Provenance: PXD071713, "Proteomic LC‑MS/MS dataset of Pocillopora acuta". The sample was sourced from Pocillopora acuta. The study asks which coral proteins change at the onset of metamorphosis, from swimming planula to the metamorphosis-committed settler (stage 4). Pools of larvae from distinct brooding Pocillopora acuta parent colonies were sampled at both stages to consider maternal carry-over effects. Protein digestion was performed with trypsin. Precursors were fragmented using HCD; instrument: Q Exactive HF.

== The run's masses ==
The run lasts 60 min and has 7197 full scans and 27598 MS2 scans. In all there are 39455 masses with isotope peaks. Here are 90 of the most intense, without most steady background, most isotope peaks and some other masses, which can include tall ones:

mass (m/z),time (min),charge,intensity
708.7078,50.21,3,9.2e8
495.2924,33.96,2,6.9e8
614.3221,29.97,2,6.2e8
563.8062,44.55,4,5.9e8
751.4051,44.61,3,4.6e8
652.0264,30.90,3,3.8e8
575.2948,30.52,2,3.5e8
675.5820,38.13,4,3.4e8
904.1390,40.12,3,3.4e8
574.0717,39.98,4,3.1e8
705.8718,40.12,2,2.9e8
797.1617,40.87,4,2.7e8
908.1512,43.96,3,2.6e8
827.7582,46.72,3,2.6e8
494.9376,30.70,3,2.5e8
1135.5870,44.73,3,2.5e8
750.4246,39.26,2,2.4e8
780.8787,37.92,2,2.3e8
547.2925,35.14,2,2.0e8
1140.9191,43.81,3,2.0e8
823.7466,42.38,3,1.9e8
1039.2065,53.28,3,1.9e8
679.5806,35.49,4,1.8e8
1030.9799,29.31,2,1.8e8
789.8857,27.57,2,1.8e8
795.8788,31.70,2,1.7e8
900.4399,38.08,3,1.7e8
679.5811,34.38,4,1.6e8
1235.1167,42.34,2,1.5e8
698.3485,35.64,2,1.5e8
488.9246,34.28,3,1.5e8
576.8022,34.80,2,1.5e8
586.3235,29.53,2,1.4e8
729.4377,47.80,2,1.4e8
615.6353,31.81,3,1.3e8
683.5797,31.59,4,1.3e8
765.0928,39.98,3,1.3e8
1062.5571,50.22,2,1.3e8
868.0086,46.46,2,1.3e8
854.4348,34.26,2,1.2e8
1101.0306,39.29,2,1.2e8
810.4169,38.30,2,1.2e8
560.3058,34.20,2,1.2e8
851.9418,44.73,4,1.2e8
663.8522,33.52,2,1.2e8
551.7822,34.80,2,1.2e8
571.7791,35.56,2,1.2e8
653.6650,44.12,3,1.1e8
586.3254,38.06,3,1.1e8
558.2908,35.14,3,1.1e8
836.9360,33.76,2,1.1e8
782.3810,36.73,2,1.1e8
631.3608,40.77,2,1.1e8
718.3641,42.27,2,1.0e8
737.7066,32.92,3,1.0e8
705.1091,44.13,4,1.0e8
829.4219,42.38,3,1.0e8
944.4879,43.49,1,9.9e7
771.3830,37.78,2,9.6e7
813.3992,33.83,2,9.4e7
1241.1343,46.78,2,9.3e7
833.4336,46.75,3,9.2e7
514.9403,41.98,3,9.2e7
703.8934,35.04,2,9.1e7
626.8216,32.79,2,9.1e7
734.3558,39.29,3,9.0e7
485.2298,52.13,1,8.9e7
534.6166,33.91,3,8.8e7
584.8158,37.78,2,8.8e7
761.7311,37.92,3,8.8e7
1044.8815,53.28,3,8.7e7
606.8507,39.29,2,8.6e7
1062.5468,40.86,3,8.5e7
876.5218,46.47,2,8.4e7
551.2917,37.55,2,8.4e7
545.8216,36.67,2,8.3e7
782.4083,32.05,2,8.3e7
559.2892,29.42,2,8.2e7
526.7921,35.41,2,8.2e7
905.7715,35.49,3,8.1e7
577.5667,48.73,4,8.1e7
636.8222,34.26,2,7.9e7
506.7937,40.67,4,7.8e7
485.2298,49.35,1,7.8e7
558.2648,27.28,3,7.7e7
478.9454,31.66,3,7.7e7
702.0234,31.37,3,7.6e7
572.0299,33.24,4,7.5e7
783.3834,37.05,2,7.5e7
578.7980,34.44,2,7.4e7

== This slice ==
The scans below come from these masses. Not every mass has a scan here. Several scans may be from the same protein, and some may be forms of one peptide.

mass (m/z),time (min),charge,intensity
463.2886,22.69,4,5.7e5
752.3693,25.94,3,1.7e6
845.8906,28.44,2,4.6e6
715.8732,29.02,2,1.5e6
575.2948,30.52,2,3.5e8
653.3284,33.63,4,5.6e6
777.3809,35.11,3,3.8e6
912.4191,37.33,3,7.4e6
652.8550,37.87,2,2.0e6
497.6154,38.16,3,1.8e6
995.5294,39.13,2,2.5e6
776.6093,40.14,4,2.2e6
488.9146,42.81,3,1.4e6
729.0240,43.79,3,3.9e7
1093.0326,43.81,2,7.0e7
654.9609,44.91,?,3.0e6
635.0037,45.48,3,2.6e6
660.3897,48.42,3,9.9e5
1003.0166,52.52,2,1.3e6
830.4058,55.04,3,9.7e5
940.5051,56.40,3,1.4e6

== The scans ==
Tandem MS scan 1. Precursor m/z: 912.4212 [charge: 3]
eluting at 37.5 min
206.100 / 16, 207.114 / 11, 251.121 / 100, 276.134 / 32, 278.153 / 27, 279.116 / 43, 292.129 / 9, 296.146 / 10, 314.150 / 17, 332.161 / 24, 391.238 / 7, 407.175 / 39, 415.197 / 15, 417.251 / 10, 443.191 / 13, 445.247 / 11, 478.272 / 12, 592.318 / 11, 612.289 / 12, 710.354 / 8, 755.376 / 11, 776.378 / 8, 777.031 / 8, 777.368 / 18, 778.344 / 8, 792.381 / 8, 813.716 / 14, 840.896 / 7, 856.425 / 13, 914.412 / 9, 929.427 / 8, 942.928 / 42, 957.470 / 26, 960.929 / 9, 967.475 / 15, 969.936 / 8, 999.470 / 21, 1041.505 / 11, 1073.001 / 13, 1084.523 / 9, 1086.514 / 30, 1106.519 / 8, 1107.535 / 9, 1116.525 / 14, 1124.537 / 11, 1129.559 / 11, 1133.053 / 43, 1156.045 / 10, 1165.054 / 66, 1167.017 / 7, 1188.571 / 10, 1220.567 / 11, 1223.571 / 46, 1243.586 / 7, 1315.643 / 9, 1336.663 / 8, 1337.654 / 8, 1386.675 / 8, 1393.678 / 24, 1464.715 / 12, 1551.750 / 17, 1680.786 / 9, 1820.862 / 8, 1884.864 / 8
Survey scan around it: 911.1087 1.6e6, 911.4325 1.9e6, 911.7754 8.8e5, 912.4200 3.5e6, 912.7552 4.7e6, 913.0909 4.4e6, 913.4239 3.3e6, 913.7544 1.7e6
Candidate: MFQPSFLGM(ox)ESAGIHETTYNSIMK - firm
Ion assignments: y2 278.153, y3 391.238, y4 478.272, y5 592.318, y6 755.376, y7 856.425, y8 957.470, y9 1086.514, y10 1223.571, y10^2 612.289, y11 1336.663, y12 1393.678, y13 1464.715, y14 1551.750, y14^2 776.378, y15 1680.786, y15^2 840.896, y16^2 914.412, y17 1884.864, y17^2 942.928, y18^2 999.470, y19^2 1073.001, y20^2 1116.525, y21^2 1165.054, y21^3 777.031, b2 279.116, b3 407.175, y18-64^2 967.475, y20-64^2 1084.523, y21-64^2 1133.053, y21-18^2 1156.045, a2 251.121, int(FQ) 276.134, int(PSF-18) 314.150, int(PSF) 332.161, int(PSFL) 445.247, y21^3 13C 777.368

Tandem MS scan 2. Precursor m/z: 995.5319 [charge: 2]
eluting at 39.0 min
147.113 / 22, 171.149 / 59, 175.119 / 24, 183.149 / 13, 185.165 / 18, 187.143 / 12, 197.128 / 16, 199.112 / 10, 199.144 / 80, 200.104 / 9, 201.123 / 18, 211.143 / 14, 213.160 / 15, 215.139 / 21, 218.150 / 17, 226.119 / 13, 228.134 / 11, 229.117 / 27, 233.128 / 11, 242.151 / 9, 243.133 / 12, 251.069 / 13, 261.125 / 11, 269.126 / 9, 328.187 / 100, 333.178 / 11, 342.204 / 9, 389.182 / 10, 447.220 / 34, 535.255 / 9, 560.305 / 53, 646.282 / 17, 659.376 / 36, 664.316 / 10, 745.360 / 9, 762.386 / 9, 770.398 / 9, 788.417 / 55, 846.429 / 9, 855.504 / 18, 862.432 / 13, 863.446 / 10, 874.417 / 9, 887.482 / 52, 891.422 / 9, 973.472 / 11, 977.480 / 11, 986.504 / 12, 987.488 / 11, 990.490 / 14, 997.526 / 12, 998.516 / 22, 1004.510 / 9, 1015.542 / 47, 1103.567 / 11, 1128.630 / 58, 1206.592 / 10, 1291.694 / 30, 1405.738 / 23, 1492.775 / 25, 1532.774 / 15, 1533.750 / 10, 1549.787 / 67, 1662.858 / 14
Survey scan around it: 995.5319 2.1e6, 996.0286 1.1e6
Candidate: VVEIGSNYLQVEVLNDAK - firm
Ion assignments: y1 147.113, y2 218.150, y3 333.178, y4 447.220, y5 560.305, y6 659.376, y7 788.417, y8 887.482, y9 1015.542, y10 1128.630, y11 1291.694, y12 1405.738, y13 1492.775, y14 1549.787, y15 1662.858, b2 199.144, b3 328.187, b8 862.432, b10 1103.567, y2-17 201.123, y7-18 770.398, y9-18 997.526, y9-17 998.516, y14-17 1532.774, a2 171.149, int(VL-28) 185.165, int(VL) 213.160, int(EI-28) 215.139, int(QV) 228.134, int(VE) 229.117, int(LQ) 242.151, int(EI) 243.133, int(VEI) 342.204

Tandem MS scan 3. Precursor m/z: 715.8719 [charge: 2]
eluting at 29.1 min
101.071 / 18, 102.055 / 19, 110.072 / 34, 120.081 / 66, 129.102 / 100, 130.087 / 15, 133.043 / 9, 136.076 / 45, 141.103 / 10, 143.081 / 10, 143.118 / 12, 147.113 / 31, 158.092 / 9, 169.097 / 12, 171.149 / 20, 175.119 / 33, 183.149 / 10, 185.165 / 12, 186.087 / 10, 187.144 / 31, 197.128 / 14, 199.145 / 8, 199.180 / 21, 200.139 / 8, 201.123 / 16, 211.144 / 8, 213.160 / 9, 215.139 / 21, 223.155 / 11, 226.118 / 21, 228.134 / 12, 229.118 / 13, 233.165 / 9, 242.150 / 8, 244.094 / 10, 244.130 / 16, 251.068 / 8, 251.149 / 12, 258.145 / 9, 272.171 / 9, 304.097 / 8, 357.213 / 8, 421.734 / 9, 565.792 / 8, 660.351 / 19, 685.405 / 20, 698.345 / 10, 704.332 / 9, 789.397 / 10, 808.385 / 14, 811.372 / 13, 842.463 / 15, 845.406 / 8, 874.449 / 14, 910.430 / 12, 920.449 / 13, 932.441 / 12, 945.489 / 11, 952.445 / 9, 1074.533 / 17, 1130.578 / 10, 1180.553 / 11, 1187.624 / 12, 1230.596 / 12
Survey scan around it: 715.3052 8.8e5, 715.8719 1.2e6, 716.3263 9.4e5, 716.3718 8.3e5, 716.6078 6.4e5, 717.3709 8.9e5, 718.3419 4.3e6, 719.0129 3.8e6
Candidate: TLDQVNEELLEK - fair
Ion assignments: y1 147.113, y7 874.449, b2 215.139, y1-18 129.102, y1-17 130.087, y2-18 258.145, b2-18 197.128, a2 187.144, imm Q 101.071, imm E 102.055

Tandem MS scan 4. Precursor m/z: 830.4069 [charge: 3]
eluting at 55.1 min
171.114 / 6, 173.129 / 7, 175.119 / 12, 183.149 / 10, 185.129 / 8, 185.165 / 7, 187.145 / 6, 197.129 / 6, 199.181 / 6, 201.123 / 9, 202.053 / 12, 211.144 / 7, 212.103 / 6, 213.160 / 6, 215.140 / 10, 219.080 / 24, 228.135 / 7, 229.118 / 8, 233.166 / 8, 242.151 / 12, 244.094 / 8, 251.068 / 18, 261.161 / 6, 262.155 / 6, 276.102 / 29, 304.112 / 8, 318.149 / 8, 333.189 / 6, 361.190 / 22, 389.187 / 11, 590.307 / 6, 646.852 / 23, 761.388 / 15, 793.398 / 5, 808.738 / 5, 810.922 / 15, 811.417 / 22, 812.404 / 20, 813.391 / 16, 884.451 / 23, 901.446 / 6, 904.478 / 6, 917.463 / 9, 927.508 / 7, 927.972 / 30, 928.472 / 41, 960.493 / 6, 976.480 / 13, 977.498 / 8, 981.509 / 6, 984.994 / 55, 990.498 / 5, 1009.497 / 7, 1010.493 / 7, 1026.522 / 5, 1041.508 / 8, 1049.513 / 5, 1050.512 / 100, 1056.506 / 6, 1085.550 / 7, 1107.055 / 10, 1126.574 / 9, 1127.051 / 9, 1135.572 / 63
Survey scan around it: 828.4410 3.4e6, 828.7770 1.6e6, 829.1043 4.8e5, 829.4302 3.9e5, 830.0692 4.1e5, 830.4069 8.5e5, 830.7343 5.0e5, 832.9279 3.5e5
Candidate: AM(ox)GIMNSFVNDIFERIATEASR at M+1 - firm
Ion assignments: y1 175.119, y3 333.189, y10^2 590.307, y11^2 646.852, y13^2 761.388, y14^2 810.922, y15^2 884.451, y16^2 927.972, y17^2 984.994, y18^2 1050.512, y19^2 1107.055, y20^2 1135.572, b2 219.080, b3 276.102, b4 389.187, y17-17^2 976.480, y18-18^2 1041.508, y20-17^2 1127.051, b3-64 212.103, a4 361.190, precursor-64^3 808.738, int(GI) 171.114, int(IA) 185.129, int(DI-28) 201.123, int(DI) 229.118, int(IF-28) 233.166, int(IF) 261.161, int(M(ox)GI) 318.149, y14^2 13C 811.417, y16^2 13C 928.472

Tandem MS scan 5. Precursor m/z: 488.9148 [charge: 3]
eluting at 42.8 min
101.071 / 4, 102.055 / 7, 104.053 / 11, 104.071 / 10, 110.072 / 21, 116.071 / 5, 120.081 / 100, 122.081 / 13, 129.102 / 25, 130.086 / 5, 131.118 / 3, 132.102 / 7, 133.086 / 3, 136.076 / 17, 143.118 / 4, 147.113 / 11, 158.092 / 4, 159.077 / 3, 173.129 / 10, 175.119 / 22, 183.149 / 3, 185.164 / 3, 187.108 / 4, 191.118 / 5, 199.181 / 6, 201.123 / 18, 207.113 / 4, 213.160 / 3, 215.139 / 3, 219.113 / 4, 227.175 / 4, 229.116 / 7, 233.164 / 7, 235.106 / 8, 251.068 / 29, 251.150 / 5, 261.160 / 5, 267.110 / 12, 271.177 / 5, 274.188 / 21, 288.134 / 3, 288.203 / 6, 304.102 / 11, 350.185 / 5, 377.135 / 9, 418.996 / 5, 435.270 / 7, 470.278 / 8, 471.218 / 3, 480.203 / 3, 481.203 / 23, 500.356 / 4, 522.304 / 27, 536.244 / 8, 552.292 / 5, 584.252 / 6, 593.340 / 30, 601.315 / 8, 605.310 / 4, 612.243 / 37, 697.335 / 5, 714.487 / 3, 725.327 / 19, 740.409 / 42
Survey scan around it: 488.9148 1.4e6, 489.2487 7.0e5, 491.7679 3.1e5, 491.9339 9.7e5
Candidate: HEVDMIFASFIR - firm
Ion assignments: y1 175.119, y2 288.203, y3 435.270, y4 522.304, y5 593.340, y6 740.409, b2 267.110, b4 481.203, b5 612.243, b6 725.327, y1-17 158.092, y2-17 271.177, a5 584.252, a6 697.335, int(AS) 159.077, int(FA-28) 191.118, int(EV-28) 201.123, int(SF-28) 207.113, int(FA) 219.113, int(EV) 229.116, int(IF-28) 233.164, int(SF) 235.106, int(IF) 261.160, imm E 102.055, imm M 104.053, imm H 110.072, imm F 120.081

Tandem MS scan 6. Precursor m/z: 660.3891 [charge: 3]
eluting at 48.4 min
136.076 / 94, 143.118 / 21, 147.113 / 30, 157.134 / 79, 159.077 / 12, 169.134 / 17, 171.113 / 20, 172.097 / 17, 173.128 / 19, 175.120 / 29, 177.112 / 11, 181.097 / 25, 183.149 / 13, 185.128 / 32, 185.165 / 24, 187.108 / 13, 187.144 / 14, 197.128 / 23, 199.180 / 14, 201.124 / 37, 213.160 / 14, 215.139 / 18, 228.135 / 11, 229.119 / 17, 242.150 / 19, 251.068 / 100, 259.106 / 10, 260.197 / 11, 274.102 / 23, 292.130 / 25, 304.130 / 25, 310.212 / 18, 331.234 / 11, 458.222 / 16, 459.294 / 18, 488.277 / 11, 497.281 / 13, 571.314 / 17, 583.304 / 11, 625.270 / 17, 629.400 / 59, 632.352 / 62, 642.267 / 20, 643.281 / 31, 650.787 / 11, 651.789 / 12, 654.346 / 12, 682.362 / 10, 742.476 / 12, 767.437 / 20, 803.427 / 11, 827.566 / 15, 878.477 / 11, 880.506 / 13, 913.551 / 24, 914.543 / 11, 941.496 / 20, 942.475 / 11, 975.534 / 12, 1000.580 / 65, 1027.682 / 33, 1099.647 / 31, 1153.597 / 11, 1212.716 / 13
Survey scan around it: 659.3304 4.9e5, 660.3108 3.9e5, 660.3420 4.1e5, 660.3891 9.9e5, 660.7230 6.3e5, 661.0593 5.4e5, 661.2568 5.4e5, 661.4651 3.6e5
Candidate: AISADLPVLVSGNIGLGAALK - firm
Ion assignments: y1 147.113, y2 260.197, y3 331.234, y5 459.294, y7 629.400, y8 742.476, y10 913.551, y11 1000.580, y12 1099.647, y13 1212.716, b2 185.128, b5 458.222, b6 571.314, b8 767.437, b9 880.506, a2 157.134, int(GLG) 228.135, int(LGA) 242.150, int(SGN) 259.106, int(SAD) 274.102, int(LPV) 310.212

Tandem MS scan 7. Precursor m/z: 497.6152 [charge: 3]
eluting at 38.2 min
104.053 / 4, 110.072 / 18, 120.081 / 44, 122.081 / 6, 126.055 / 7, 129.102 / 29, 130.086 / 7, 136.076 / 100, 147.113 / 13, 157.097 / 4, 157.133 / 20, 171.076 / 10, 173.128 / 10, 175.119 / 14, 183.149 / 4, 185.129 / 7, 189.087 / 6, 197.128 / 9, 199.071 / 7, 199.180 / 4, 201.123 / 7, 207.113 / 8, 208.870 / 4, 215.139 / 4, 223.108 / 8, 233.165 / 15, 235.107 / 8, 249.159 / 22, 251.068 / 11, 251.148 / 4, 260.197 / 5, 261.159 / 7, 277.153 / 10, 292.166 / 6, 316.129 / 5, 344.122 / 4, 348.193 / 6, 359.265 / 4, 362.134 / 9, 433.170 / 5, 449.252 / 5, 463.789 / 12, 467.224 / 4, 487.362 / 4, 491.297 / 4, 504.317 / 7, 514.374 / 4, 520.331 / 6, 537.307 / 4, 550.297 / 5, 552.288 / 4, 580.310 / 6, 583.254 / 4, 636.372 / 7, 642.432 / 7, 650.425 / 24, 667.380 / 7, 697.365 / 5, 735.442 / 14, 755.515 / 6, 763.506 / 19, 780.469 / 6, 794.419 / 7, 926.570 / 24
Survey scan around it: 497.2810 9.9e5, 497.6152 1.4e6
Candidate: ESYAIYIYKVLK at M+1 - firm
Ion assignments: y1 147.113, y2 260.197, y3 359.265, y4 487.362, y5 650.425, y6 763.506, y7 926.570, y7^2 463.789, y8^2 520.331, y1-18 129.102, y1-17 130.086, b2-18 199.071, b3-18 362.134, b4-18 433.170, a2 189.087, int(YAI) 348.193, int(IYKV) 504.317, imm Y 136.076

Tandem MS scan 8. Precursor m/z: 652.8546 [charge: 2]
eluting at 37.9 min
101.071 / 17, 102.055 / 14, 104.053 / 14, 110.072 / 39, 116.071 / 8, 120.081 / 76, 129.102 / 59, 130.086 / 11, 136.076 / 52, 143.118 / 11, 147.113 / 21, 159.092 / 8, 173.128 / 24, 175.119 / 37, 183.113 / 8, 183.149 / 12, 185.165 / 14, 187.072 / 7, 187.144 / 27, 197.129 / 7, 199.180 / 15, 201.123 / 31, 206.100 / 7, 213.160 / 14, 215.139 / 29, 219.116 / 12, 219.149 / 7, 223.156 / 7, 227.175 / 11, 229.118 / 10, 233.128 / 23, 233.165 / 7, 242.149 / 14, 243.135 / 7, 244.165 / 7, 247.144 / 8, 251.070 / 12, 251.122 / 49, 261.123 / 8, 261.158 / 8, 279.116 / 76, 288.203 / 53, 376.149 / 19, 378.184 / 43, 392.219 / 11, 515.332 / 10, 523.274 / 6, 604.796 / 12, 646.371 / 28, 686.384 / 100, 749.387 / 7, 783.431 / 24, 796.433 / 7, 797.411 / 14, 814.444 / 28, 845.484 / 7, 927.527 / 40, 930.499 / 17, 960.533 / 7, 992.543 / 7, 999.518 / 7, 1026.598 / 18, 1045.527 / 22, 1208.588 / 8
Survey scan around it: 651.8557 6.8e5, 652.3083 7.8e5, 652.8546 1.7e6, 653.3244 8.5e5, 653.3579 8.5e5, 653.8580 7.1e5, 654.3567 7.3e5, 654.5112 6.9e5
Candidate: MFVLQPVSDIR - firm
Ion assignments: y1 175.119, y2 288.203, y6 686.384, y7 814.444, y8 927.527, y9 1026.598, b2 279.116, b3 378.184, y7-18 796.433, y7-17 797.411, a2 251.122, int(VL-28) 185.165, int(PV) 197.129, int(DI-28) 201.123, int(VL) 213.160, int(FV-28) 219.149, int(DI) 229.118, int(LQ) 242.149, int(FV) 247.144, imm Q 101.071, imm M 104.053, imm F 120.081

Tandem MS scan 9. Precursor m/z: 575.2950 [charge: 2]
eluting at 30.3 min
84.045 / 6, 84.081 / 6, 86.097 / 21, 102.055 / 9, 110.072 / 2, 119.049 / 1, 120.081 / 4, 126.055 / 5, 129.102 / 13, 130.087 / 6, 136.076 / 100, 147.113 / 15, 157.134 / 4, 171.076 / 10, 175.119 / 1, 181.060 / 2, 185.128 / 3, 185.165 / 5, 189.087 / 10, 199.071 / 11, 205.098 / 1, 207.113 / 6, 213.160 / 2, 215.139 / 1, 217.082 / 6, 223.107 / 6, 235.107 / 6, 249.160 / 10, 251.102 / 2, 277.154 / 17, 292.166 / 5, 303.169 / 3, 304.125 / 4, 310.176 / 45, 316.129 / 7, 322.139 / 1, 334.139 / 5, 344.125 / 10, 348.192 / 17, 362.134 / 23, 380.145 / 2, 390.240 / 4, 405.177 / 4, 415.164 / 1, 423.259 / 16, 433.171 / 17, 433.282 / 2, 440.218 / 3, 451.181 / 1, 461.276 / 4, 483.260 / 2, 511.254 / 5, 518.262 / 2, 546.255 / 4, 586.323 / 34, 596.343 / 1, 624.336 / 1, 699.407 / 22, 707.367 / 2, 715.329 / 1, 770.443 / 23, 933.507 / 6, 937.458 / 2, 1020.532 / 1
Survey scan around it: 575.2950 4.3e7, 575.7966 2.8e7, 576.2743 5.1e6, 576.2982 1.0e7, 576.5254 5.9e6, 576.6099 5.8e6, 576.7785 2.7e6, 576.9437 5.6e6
Candidate: ESYAIYIYK - firm
Ion assignments: y1 147.113, y2 310.176, y3 423.259, y4 586.323, y5 699.407, y6 770.443, y7 933.507, y8 1020.532, b2 217.082, b3 380.145, b4 451.181, y1-18 129.102, y1-17 130.087, y2-18 292.166, b2-18 199.071, b3-18 362.134, b4-18 433.171, b5-18 546.255, a1 102.055, a2 189.087, int(AI-28) 157.134, int(AI) 185.128, int(YA-28) 207.113, int(SY-28) 223.107, int(YA) 235.107, int(IY-28) 249.160, int(SY) 251.102, int(IY) 277.154, int(SYA) 322.139, int(YAI) 348.192, int(IYI) 390.240, int(YIY) 440.218, int(AIYI) 461.276, int(YAIY) 511.254, imm E-18 84.045, imm K-17 84.081, imm L/I 86.097, imm Y 136.076

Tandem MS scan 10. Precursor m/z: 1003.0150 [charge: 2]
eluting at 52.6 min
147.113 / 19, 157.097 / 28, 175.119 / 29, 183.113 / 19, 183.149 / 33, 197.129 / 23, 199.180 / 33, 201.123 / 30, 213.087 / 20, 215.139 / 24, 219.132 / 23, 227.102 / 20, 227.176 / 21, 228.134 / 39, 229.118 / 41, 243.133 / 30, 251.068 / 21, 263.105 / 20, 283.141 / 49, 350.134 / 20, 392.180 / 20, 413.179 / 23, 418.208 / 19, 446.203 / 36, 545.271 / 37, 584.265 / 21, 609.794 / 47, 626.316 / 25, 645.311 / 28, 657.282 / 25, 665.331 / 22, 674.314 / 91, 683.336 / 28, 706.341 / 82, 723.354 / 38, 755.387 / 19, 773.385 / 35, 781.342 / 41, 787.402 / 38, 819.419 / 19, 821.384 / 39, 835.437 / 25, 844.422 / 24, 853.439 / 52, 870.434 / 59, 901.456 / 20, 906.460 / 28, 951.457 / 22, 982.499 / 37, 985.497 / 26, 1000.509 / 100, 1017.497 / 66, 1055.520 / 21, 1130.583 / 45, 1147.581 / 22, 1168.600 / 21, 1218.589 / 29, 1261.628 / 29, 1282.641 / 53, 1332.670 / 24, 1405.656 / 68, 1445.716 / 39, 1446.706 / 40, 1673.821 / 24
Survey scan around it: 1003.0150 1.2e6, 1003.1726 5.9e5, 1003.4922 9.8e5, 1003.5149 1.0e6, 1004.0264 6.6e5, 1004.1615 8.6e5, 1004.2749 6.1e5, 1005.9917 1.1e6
Candidate: GVAPDGSVGLFPANYVEIIS - firm
Ion assignments: y2 219.132, b2 157.097, b3 228.134, b7 584.265, b8 683.336, b10 853.439, b11 1000.509, b13 1168.600, b14 1282.641, b15 1445.716, b17 1673.821, y2-18 201.123, y7-18 819.419, b8-18 665.331, b10-18 835.437, b11-18 982.499, int(PAN) 283.141, int(YVE) 392.180, int(PANY) 446.203, int(PANYV) 545.271, int(PANYVE) 674.314

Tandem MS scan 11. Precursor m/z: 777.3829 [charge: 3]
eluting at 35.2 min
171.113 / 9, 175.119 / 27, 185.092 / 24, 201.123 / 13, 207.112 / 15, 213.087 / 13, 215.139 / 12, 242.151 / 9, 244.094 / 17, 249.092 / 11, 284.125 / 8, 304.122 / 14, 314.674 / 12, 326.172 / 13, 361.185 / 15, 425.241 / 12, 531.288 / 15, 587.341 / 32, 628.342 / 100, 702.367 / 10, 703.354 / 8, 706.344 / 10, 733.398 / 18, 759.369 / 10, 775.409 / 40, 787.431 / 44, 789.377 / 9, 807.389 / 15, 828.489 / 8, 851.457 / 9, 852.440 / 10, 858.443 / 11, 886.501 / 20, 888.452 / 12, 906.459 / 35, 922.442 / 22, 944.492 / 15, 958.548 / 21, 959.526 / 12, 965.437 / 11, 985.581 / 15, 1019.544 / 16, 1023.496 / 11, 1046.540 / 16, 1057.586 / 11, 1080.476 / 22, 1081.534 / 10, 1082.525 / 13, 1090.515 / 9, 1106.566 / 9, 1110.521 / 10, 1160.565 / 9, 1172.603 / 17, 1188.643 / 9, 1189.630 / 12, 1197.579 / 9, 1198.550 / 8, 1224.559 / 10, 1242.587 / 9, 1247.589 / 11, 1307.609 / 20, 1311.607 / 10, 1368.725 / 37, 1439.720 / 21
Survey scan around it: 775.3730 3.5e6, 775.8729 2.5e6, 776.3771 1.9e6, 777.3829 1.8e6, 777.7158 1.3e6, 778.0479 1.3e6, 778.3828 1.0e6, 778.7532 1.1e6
Candidate: KDLYAN(deam)TVLSGGSTM(ox)FPGIADR - good
Ion assignments: y1 175.119, y3 361.185, y5 531.288, y6 628.342, y6^2 314.674, y7 775.409, y8 922.442, y9 1023.496, y10 1110.521, y12 1224.559, y13 1311.607, b6 706.344, b7 807.389, b8 906.459, b9 1019.544, b10 1106.566, y8-64 858.443, y12-64 1160.565, b7-18 789.377, b8-18 888.452, int(GIA) 242.151

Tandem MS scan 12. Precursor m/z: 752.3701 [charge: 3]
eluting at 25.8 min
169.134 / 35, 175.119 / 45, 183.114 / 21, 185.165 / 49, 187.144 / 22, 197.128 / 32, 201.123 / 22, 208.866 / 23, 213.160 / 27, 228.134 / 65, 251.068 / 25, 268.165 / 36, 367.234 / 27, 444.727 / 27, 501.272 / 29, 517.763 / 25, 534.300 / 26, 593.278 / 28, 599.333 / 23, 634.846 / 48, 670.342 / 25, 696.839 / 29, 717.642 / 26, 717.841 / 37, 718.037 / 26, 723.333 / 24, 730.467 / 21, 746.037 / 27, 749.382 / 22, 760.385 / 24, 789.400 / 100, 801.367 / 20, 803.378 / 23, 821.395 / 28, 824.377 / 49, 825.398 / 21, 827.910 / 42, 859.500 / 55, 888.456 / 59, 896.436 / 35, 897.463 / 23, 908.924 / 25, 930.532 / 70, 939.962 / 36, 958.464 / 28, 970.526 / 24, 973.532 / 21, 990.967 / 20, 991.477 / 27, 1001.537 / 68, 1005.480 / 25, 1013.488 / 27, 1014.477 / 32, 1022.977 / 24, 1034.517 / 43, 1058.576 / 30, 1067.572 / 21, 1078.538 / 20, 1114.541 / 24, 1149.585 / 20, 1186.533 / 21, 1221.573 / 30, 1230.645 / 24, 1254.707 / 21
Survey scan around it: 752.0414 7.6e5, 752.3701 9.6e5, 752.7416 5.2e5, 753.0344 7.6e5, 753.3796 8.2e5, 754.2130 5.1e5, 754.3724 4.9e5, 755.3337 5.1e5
Candidate: LNFSHGTHEYHAETIELVR at M+2 - firm
Ion assignments: y1 175.119, y7 859.500, y8 930.532, y9 1067.572, y9^2 534.300, y10 1230.645, y14^2 827.910, y15^2 896.436, y16^2 939.962, y17^2 1013.488, b2 228.134, b10 1186.533, precursor-17^3 746.037

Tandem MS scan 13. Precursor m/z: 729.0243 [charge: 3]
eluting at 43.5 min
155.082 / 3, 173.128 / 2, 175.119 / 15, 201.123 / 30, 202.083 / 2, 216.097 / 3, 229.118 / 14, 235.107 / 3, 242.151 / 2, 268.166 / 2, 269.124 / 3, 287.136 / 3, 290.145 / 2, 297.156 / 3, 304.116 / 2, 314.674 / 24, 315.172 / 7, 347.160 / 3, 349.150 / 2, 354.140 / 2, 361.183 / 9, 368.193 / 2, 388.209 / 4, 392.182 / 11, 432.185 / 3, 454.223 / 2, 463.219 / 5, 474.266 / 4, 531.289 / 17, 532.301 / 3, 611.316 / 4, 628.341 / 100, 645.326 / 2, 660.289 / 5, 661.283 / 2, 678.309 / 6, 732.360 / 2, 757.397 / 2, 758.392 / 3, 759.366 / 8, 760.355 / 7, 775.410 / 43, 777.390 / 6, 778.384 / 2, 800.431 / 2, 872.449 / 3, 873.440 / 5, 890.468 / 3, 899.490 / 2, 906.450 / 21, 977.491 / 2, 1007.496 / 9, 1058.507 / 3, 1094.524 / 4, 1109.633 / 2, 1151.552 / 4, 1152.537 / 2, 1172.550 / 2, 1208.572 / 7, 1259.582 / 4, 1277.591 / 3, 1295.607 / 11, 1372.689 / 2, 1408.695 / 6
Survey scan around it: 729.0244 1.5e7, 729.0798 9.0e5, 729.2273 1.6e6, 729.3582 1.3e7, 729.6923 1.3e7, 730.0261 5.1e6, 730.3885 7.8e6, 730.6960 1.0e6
Relative to scan 11, the neutral mass is about 145.08 Da lighter. Recurring here: scan 11's y1, y3, y5, y6, y6^2 and y7.
Candidate: DLYANTVLSGGSTMFPGIADR - firm
Ion assignments: y1 175.119, y2 290.145, y3 361.183, y4 474.266, y5 531.289, y6 628.341, y6^2 314.674, y7 775.410, y7^2 388.209, y8 906.450, y9 1007.496, y10 1094.524, y11 1151.552, y12 1208.572, y13 1295.607, y14 1408.695, b2 229.118, b3 392.182, b4 463.219, b6 678.309, b8 890.468, b9 977.491, y6-17 611.316, y7-18 757.397, y13-18 1277.591, b6-17 661.283, b7-18 759.366, b7-17 760.355, b8-18 872.449, b8-17 873.440, a2 201.123, int(PG) 155.082, int(SGG) 202.083, int(NT) 216.097, int(YA) 235.107, int(GIA) 242.151, int(PGI) 268.166, int(ANT-18) 269.124, int(ANT) 287.136, int(YAN) 349.150

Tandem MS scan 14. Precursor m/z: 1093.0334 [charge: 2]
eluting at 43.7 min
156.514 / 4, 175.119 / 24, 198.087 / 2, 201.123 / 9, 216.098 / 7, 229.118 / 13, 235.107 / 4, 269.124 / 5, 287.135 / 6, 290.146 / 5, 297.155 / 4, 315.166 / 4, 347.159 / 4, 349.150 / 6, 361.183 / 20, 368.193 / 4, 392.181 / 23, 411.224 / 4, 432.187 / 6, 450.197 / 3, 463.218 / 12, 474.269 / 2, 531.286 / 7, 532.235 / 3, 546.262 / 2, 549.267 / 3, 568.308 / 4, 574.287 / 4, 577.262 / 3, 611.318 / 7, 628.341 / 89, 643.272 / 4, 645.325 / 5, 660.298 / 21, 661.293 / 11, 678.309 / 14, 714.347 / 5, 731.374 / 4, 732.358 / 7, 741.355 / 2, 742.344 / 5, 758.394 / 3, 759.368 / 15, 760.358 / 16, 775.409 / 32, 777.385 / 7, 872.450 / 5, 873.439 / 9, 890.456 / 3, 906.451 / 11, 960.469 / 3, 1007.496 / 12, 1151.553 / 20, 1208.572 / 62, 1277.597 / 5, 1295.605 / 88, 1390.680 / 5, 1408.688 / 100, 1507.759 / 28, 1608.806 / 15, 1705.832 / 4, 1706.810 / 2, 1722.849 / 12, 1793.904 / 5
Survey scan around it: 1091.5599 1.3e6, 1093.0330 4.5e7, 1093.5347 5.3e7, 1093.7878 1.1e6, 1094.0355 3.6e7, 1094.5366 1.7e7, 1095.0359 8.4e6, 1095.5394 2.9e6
Same neutral mass as scan 13, at another charge and at about the same time. Recurring here: that scan's y6, y7, y8, y9, y11, y12, y13 and y14.
Candidate: DLYANTVLSGGSTMFPGIADR - firm
Ion assignments: y1 175.119, y2 290.146, y3 361.183, y4 474.269, y5 531.286, y6 628.341, y7 775.409, y8 906.451, y9 1007.496, y11 1151.553, y12 1208.572, y13 1295.605, y14 1408.688, y15 1507.759, y16 1608.806, y17 1722.849, b2 229.118, b3 392.181, b4 463.218, b5 577.262, b6 678.309, b7 777.385, b8 890.456, y6-17 611.318, y13-18 1277.597, y14-18 1390.680, y17-17 1705.832, b6-18 660.298, b7-18 759.368, b7-17 760.358, b8-18 872.450, b8-17 873.439, b9-17 960.469, a2 201.123, a5 549.267, int(NT-18) 198.087, int(NT) 216.098, int(YA) 235.107, int(ANT-18) 269.124, int(ANT) 287.135, int(NTV-18) 297.155, int(NTV) 315.166, int(YAN) 349.150, int(YANT) 450.197

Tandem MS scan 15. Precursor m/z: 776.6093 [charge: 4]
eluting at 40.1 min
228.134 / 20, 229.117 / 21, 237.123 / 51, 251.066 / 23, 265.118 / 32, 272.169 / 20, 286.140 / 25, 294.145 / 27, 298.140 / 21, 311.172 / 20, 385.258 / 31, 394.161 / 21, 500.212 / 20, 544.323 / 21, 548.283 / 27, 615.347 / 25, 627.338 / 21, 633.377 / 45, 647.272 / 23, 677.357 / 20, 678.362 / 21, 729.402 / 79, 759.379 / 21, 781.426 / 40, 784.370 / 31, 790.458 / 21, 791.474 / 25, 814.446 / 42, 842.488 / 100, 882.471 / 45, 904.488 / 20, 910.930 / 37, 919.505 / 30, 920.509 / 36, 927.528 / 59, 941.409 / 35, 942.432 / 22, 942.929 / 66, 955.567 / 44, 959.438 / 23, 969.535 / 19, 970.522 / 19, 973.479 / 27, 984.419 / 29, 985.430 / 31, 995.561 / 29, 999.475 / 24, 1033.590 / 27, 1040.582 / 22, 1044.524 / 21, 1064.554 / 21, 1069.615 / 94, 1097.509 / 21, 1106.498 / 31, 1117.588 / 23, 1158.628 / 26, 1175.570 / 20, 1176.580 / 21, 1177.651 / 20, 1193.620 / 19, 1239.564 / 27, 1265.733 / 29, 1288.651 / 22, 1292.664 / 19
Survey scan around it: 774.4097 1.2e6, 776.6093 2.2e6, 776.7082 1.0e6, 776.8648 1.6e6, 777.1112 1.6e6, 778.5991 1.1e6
Candidate: APEAMFQPSFLGMESAGIHETTYNSIM(ox)K - good
Ion assignments: y2 294.145, y8 973.479, y10 1239.564, y14^2 784.370, y17^2 942.929, y18^2 999.475, b3 298.140, b5 500.212, b9 959.438, b10 1106.498, y10-64 1175.570, y11-64 1288.651, y17-64^2 910.930, b9-18 941.409, y10-64 13C 1176.580

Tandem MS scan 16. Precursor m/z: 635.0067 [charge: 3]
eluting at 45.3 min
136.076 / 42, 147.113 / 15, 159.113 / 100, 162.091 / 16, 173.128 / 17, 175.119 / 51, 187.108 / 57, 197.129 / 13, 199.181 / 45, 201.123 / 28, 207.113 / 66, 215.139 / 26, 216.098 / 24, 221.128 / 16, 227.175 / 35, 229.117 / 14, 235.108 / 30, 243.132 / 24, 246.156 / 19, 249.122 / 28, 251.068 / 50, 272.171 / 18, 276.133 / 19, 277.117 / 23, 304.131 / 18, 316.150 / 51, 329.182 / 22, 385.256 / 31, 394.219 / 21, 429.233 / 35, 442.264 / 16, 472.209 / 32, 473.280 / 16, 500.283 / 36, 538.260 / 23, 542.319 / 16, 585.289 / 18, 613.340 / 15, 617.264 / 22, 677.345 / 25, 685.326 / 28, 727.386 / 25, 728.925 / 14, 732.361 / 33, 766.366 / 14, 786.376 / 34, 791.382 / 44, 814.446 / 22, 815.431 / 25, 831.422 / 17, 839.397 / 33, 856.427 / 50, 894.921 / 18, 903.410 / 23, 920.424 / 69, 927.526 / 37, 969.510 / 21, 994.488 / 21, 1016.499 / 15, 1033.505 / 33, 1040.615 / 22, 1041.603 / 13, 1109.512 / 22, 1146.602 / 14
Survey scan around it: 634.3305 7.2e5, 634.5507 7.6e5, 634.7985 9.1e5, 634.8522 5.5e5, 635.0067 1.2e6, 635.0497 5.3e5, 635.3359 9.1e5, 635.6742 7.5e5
Candidate: SVEIISQLIENGM(ox)NIAR - good
Ion assignments: y1 175.119, y2 246.156, y4 473.280, y6 677.345, y7 791.382, y8 920.424, y9 1033.505, y10 1146.602, b2 187.108, b3 316.150, b4 429.233, b5 542.319, y6-64 613.340, y7-64 727.386, y8-64 856.427, y9-64 969.510, a2 159.113, int(ISQ) 329.182, int(IISQ) 442.264

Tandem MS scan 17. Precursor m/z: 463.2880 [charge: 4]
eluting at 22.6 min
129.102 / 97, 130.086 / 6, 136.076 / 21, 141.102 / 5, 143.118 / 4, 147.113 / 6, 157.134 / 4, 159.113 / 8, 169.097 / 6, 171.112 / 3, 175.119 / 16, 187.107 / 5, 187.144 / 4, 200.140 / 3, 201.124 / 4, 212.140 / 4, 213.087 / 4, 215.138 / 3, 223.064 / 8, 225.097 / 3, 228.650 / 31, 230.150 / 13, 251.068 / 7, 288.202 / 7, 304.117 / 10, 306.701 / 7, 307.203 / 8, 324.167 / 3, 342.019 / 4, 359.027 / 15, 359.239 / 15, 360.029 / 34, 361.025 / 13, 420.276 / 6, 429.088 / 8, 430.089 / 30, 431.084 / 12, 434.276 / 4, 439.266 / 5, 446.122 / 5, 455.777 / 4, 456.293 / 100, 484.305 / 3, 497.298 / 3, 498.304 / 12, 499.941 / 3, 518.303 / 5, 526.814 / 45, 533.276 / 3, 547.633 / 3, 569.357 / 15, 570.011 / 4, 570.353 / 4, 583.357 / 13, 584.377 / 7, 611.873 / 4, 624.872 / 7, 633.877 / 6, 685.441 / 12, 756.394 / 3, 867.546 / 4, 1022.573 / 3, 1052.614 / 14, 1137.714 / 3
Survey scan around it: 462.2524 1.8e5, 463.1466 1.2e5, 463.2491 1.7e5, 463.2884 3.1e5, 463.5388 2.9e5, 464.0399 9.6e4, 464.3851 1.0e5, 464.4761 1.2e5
Candidate: KILRD(me)NIQGITKPAIR - tentative / KILR(me)DNIQGITKPAIR - speculative
Ion assignments for the leading candidate: y1 175.119, y2 288.202, y3 359.239, y4 456.293, y4^2 228.650, y5 584.377, y6 685.441, b7 867.546, b7^2 434.276, b8^2 498.304, b9 1052.614, b9^2 526.814, b10^2 583.357, b11^2 633.877, y4-17 439.266, b9-17^2 518.303, b11-18^2 624.872, int(PA-28) 141.102, int(GI-28) 143.118, int(PA) 169.097, int(GI) 171.112, int(IT-28) 187.144, int(TK-18) 212.140, int(IT) 215.138, int(TK) 230.150

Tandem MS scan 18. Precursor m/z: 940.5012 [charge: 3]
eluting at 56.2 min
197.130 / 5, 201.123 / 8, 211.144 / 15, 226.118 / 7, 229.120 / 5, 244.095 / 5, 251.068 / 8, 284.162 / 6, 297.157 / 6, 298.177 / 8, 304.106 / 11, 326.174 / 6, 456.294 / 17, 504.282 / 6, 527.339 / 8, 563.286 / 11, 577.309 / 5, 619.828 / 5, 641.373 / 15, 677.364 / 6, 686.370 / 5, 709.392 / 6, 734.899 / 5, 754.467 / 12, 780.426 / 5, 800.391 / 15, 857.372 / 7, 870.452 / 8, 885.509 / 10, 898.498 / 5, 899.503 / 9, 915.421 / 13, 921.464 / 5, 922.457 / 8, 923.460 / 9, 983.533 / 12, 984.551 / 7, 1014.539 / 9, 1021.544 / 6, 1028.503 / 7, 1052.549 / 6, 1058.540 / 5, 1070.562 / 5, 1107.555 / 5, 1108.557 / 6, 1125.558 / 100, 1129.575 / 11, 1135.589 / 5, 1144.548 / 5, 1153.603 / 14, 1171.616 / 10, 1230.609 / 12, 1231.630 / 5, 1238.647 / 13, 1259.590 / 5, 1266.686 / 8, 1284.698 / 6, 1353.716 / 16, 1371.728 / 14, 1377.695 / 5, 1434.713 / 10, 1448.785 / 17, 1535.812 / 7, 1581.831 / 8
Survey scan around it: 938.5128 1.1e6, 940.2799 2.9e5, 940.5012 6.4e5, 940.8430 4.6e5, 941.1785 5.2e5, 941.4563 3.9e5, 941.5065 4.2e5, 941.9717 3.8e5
Candidate: VIFHPEFLSTISPLLPIDYSEFVR - firm
Ion assignments: y6 800.391, y7 915.421, y8 1028.503, y9 1125.558, y9^2 563.286, y10 1238.647, y10^2 619.828, y12 1448.785, y13 1535.812, b7 870.452, b8 983.533, b9 1070.562, b10 1171.616, b11 1284.698, b12 1371.728, b12^2 686.370, b13^2 734.899, y9-18 1107.555, b9-18 1052.549, b10-18 1153.603, b10-18^2 577.309, b11-18 1266.686, b12-18 1353.716, b12-18^2 677.364, int(LS) 201.123, int(PL) 211.144, int(ID) 229.120, int(ISP) 298.177, int(PID) 326.174, y9-18 13C 1108.557

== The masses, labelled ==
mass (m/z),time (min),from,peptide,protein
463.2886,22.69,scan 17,KILRD(me)NIQGITKPAIR (site uncertain),Histone H4 (A0AAU9X4D2)
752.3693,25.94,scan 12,LNFSHGTHEYHAETIELVR at M+2,Pyruvate kinase (A0A3M6TBW5)
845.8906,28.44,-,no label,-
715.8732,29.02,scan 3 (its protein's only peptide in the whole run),TLDQVNEELLEK (uncertain),"CARD domain-containing protein (A0A3M6TTX1), if the peptide is right (rests on one peptide)"
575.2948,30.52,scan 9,ESYAIYIYK,Histone H4 (A0AAU9X4D2)
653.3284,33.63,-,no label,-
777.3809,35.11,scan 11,KDLYAN(deam)TVLSGGSTM(ox)FPGIADR,"Actin, cytoplasmic (A0A3M6TK64)"
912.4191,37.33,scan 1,MFQPSFLGM(ox)ESAGIHETTYNSIMK,"Actin, cytoplasmic (A0A3M6TK64)"
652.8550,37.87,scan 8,MFVLQPVSDIR,Prefoldin subunit 1 (A0A3M6TE13)
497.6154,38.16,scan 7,ESYAIYIYKVLK at M+1,Histone H4 (A0AAU9X4D2)
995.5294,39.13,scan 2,VVEIGSNYLQVEVLNDAK,Pyruvate kinase (A0A3M6TBW5)
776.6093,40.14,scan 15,APEAMFQPSFLGMESAGIHETTYNSIM(ox)K,"Actin, cytoplasmic (A0A3M6TK64)"
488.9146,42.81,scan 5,HEVDMIFASFIR,Pyruvate kinase (A0A3M6TBW5)
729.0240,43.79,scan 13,DLYANTVLSGGSTMFPGIADR,"Actin, cytoplasmic (A0A3M6TK64)"
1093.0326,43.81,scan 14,DLYANTVLSGGSTMFPGIADR,"Actin, cytoplasmic (A0A3M6TK64)"
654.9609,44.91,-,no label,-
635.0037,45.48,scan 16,SVEIISQLIENGM(ox)NIAR,Pyruvate kinase (A0A3M6TBW5)
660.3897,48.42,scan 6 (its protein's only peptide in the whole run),AISADLPVLVSGNIGLGAALK,Glycosyl transferase family 1 domain-containing protein (A0AAU9XB16) (rests on one peptide)
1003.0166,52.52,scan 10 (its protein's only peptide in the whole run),GVAPDGSVGLFPANYVEIIS,Coactosin-like protein (A0AAU9X8C8) (rests on one peptide)
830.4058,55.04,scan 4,AM(ox)GIMNSFVNDIFERIATEASR at M+1,Histone H4 (A0AAU9X4D2)
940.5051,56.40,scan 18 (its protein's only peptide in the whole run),VIFHPEFLSTISPLLPIDYSEFVR,Glycogen [starch] synthase (A0A3M6TAL4) (rests on one peptide)

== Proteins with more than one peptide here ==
- Scans 1, 11, 13, 14 and 15: 4 peptides of Actin, cytoplasmic (pdam_00019851, A0A3M6TK64, Pocillopora damicornis). These scans cover residues 258-285 and 292-313 of its 376 residues.
- Scans 2, 5, 12 and 16: 4 peptides of Pyruvate kinase (pdam_00016763, A0A3M6TBW5, Pocillopora damicornis). These scans cover residues 60-95, 183-200 and 233-244 of its 553 residues.
- Scans 4, 7, 9 and 17: 4 peptides of Histone H4 (PMEA_00017665, A0AAU9X4D2, Pocillopora meandrina). These scans cover residues 173-188, 290-301 and 313-334 of its 380 residues.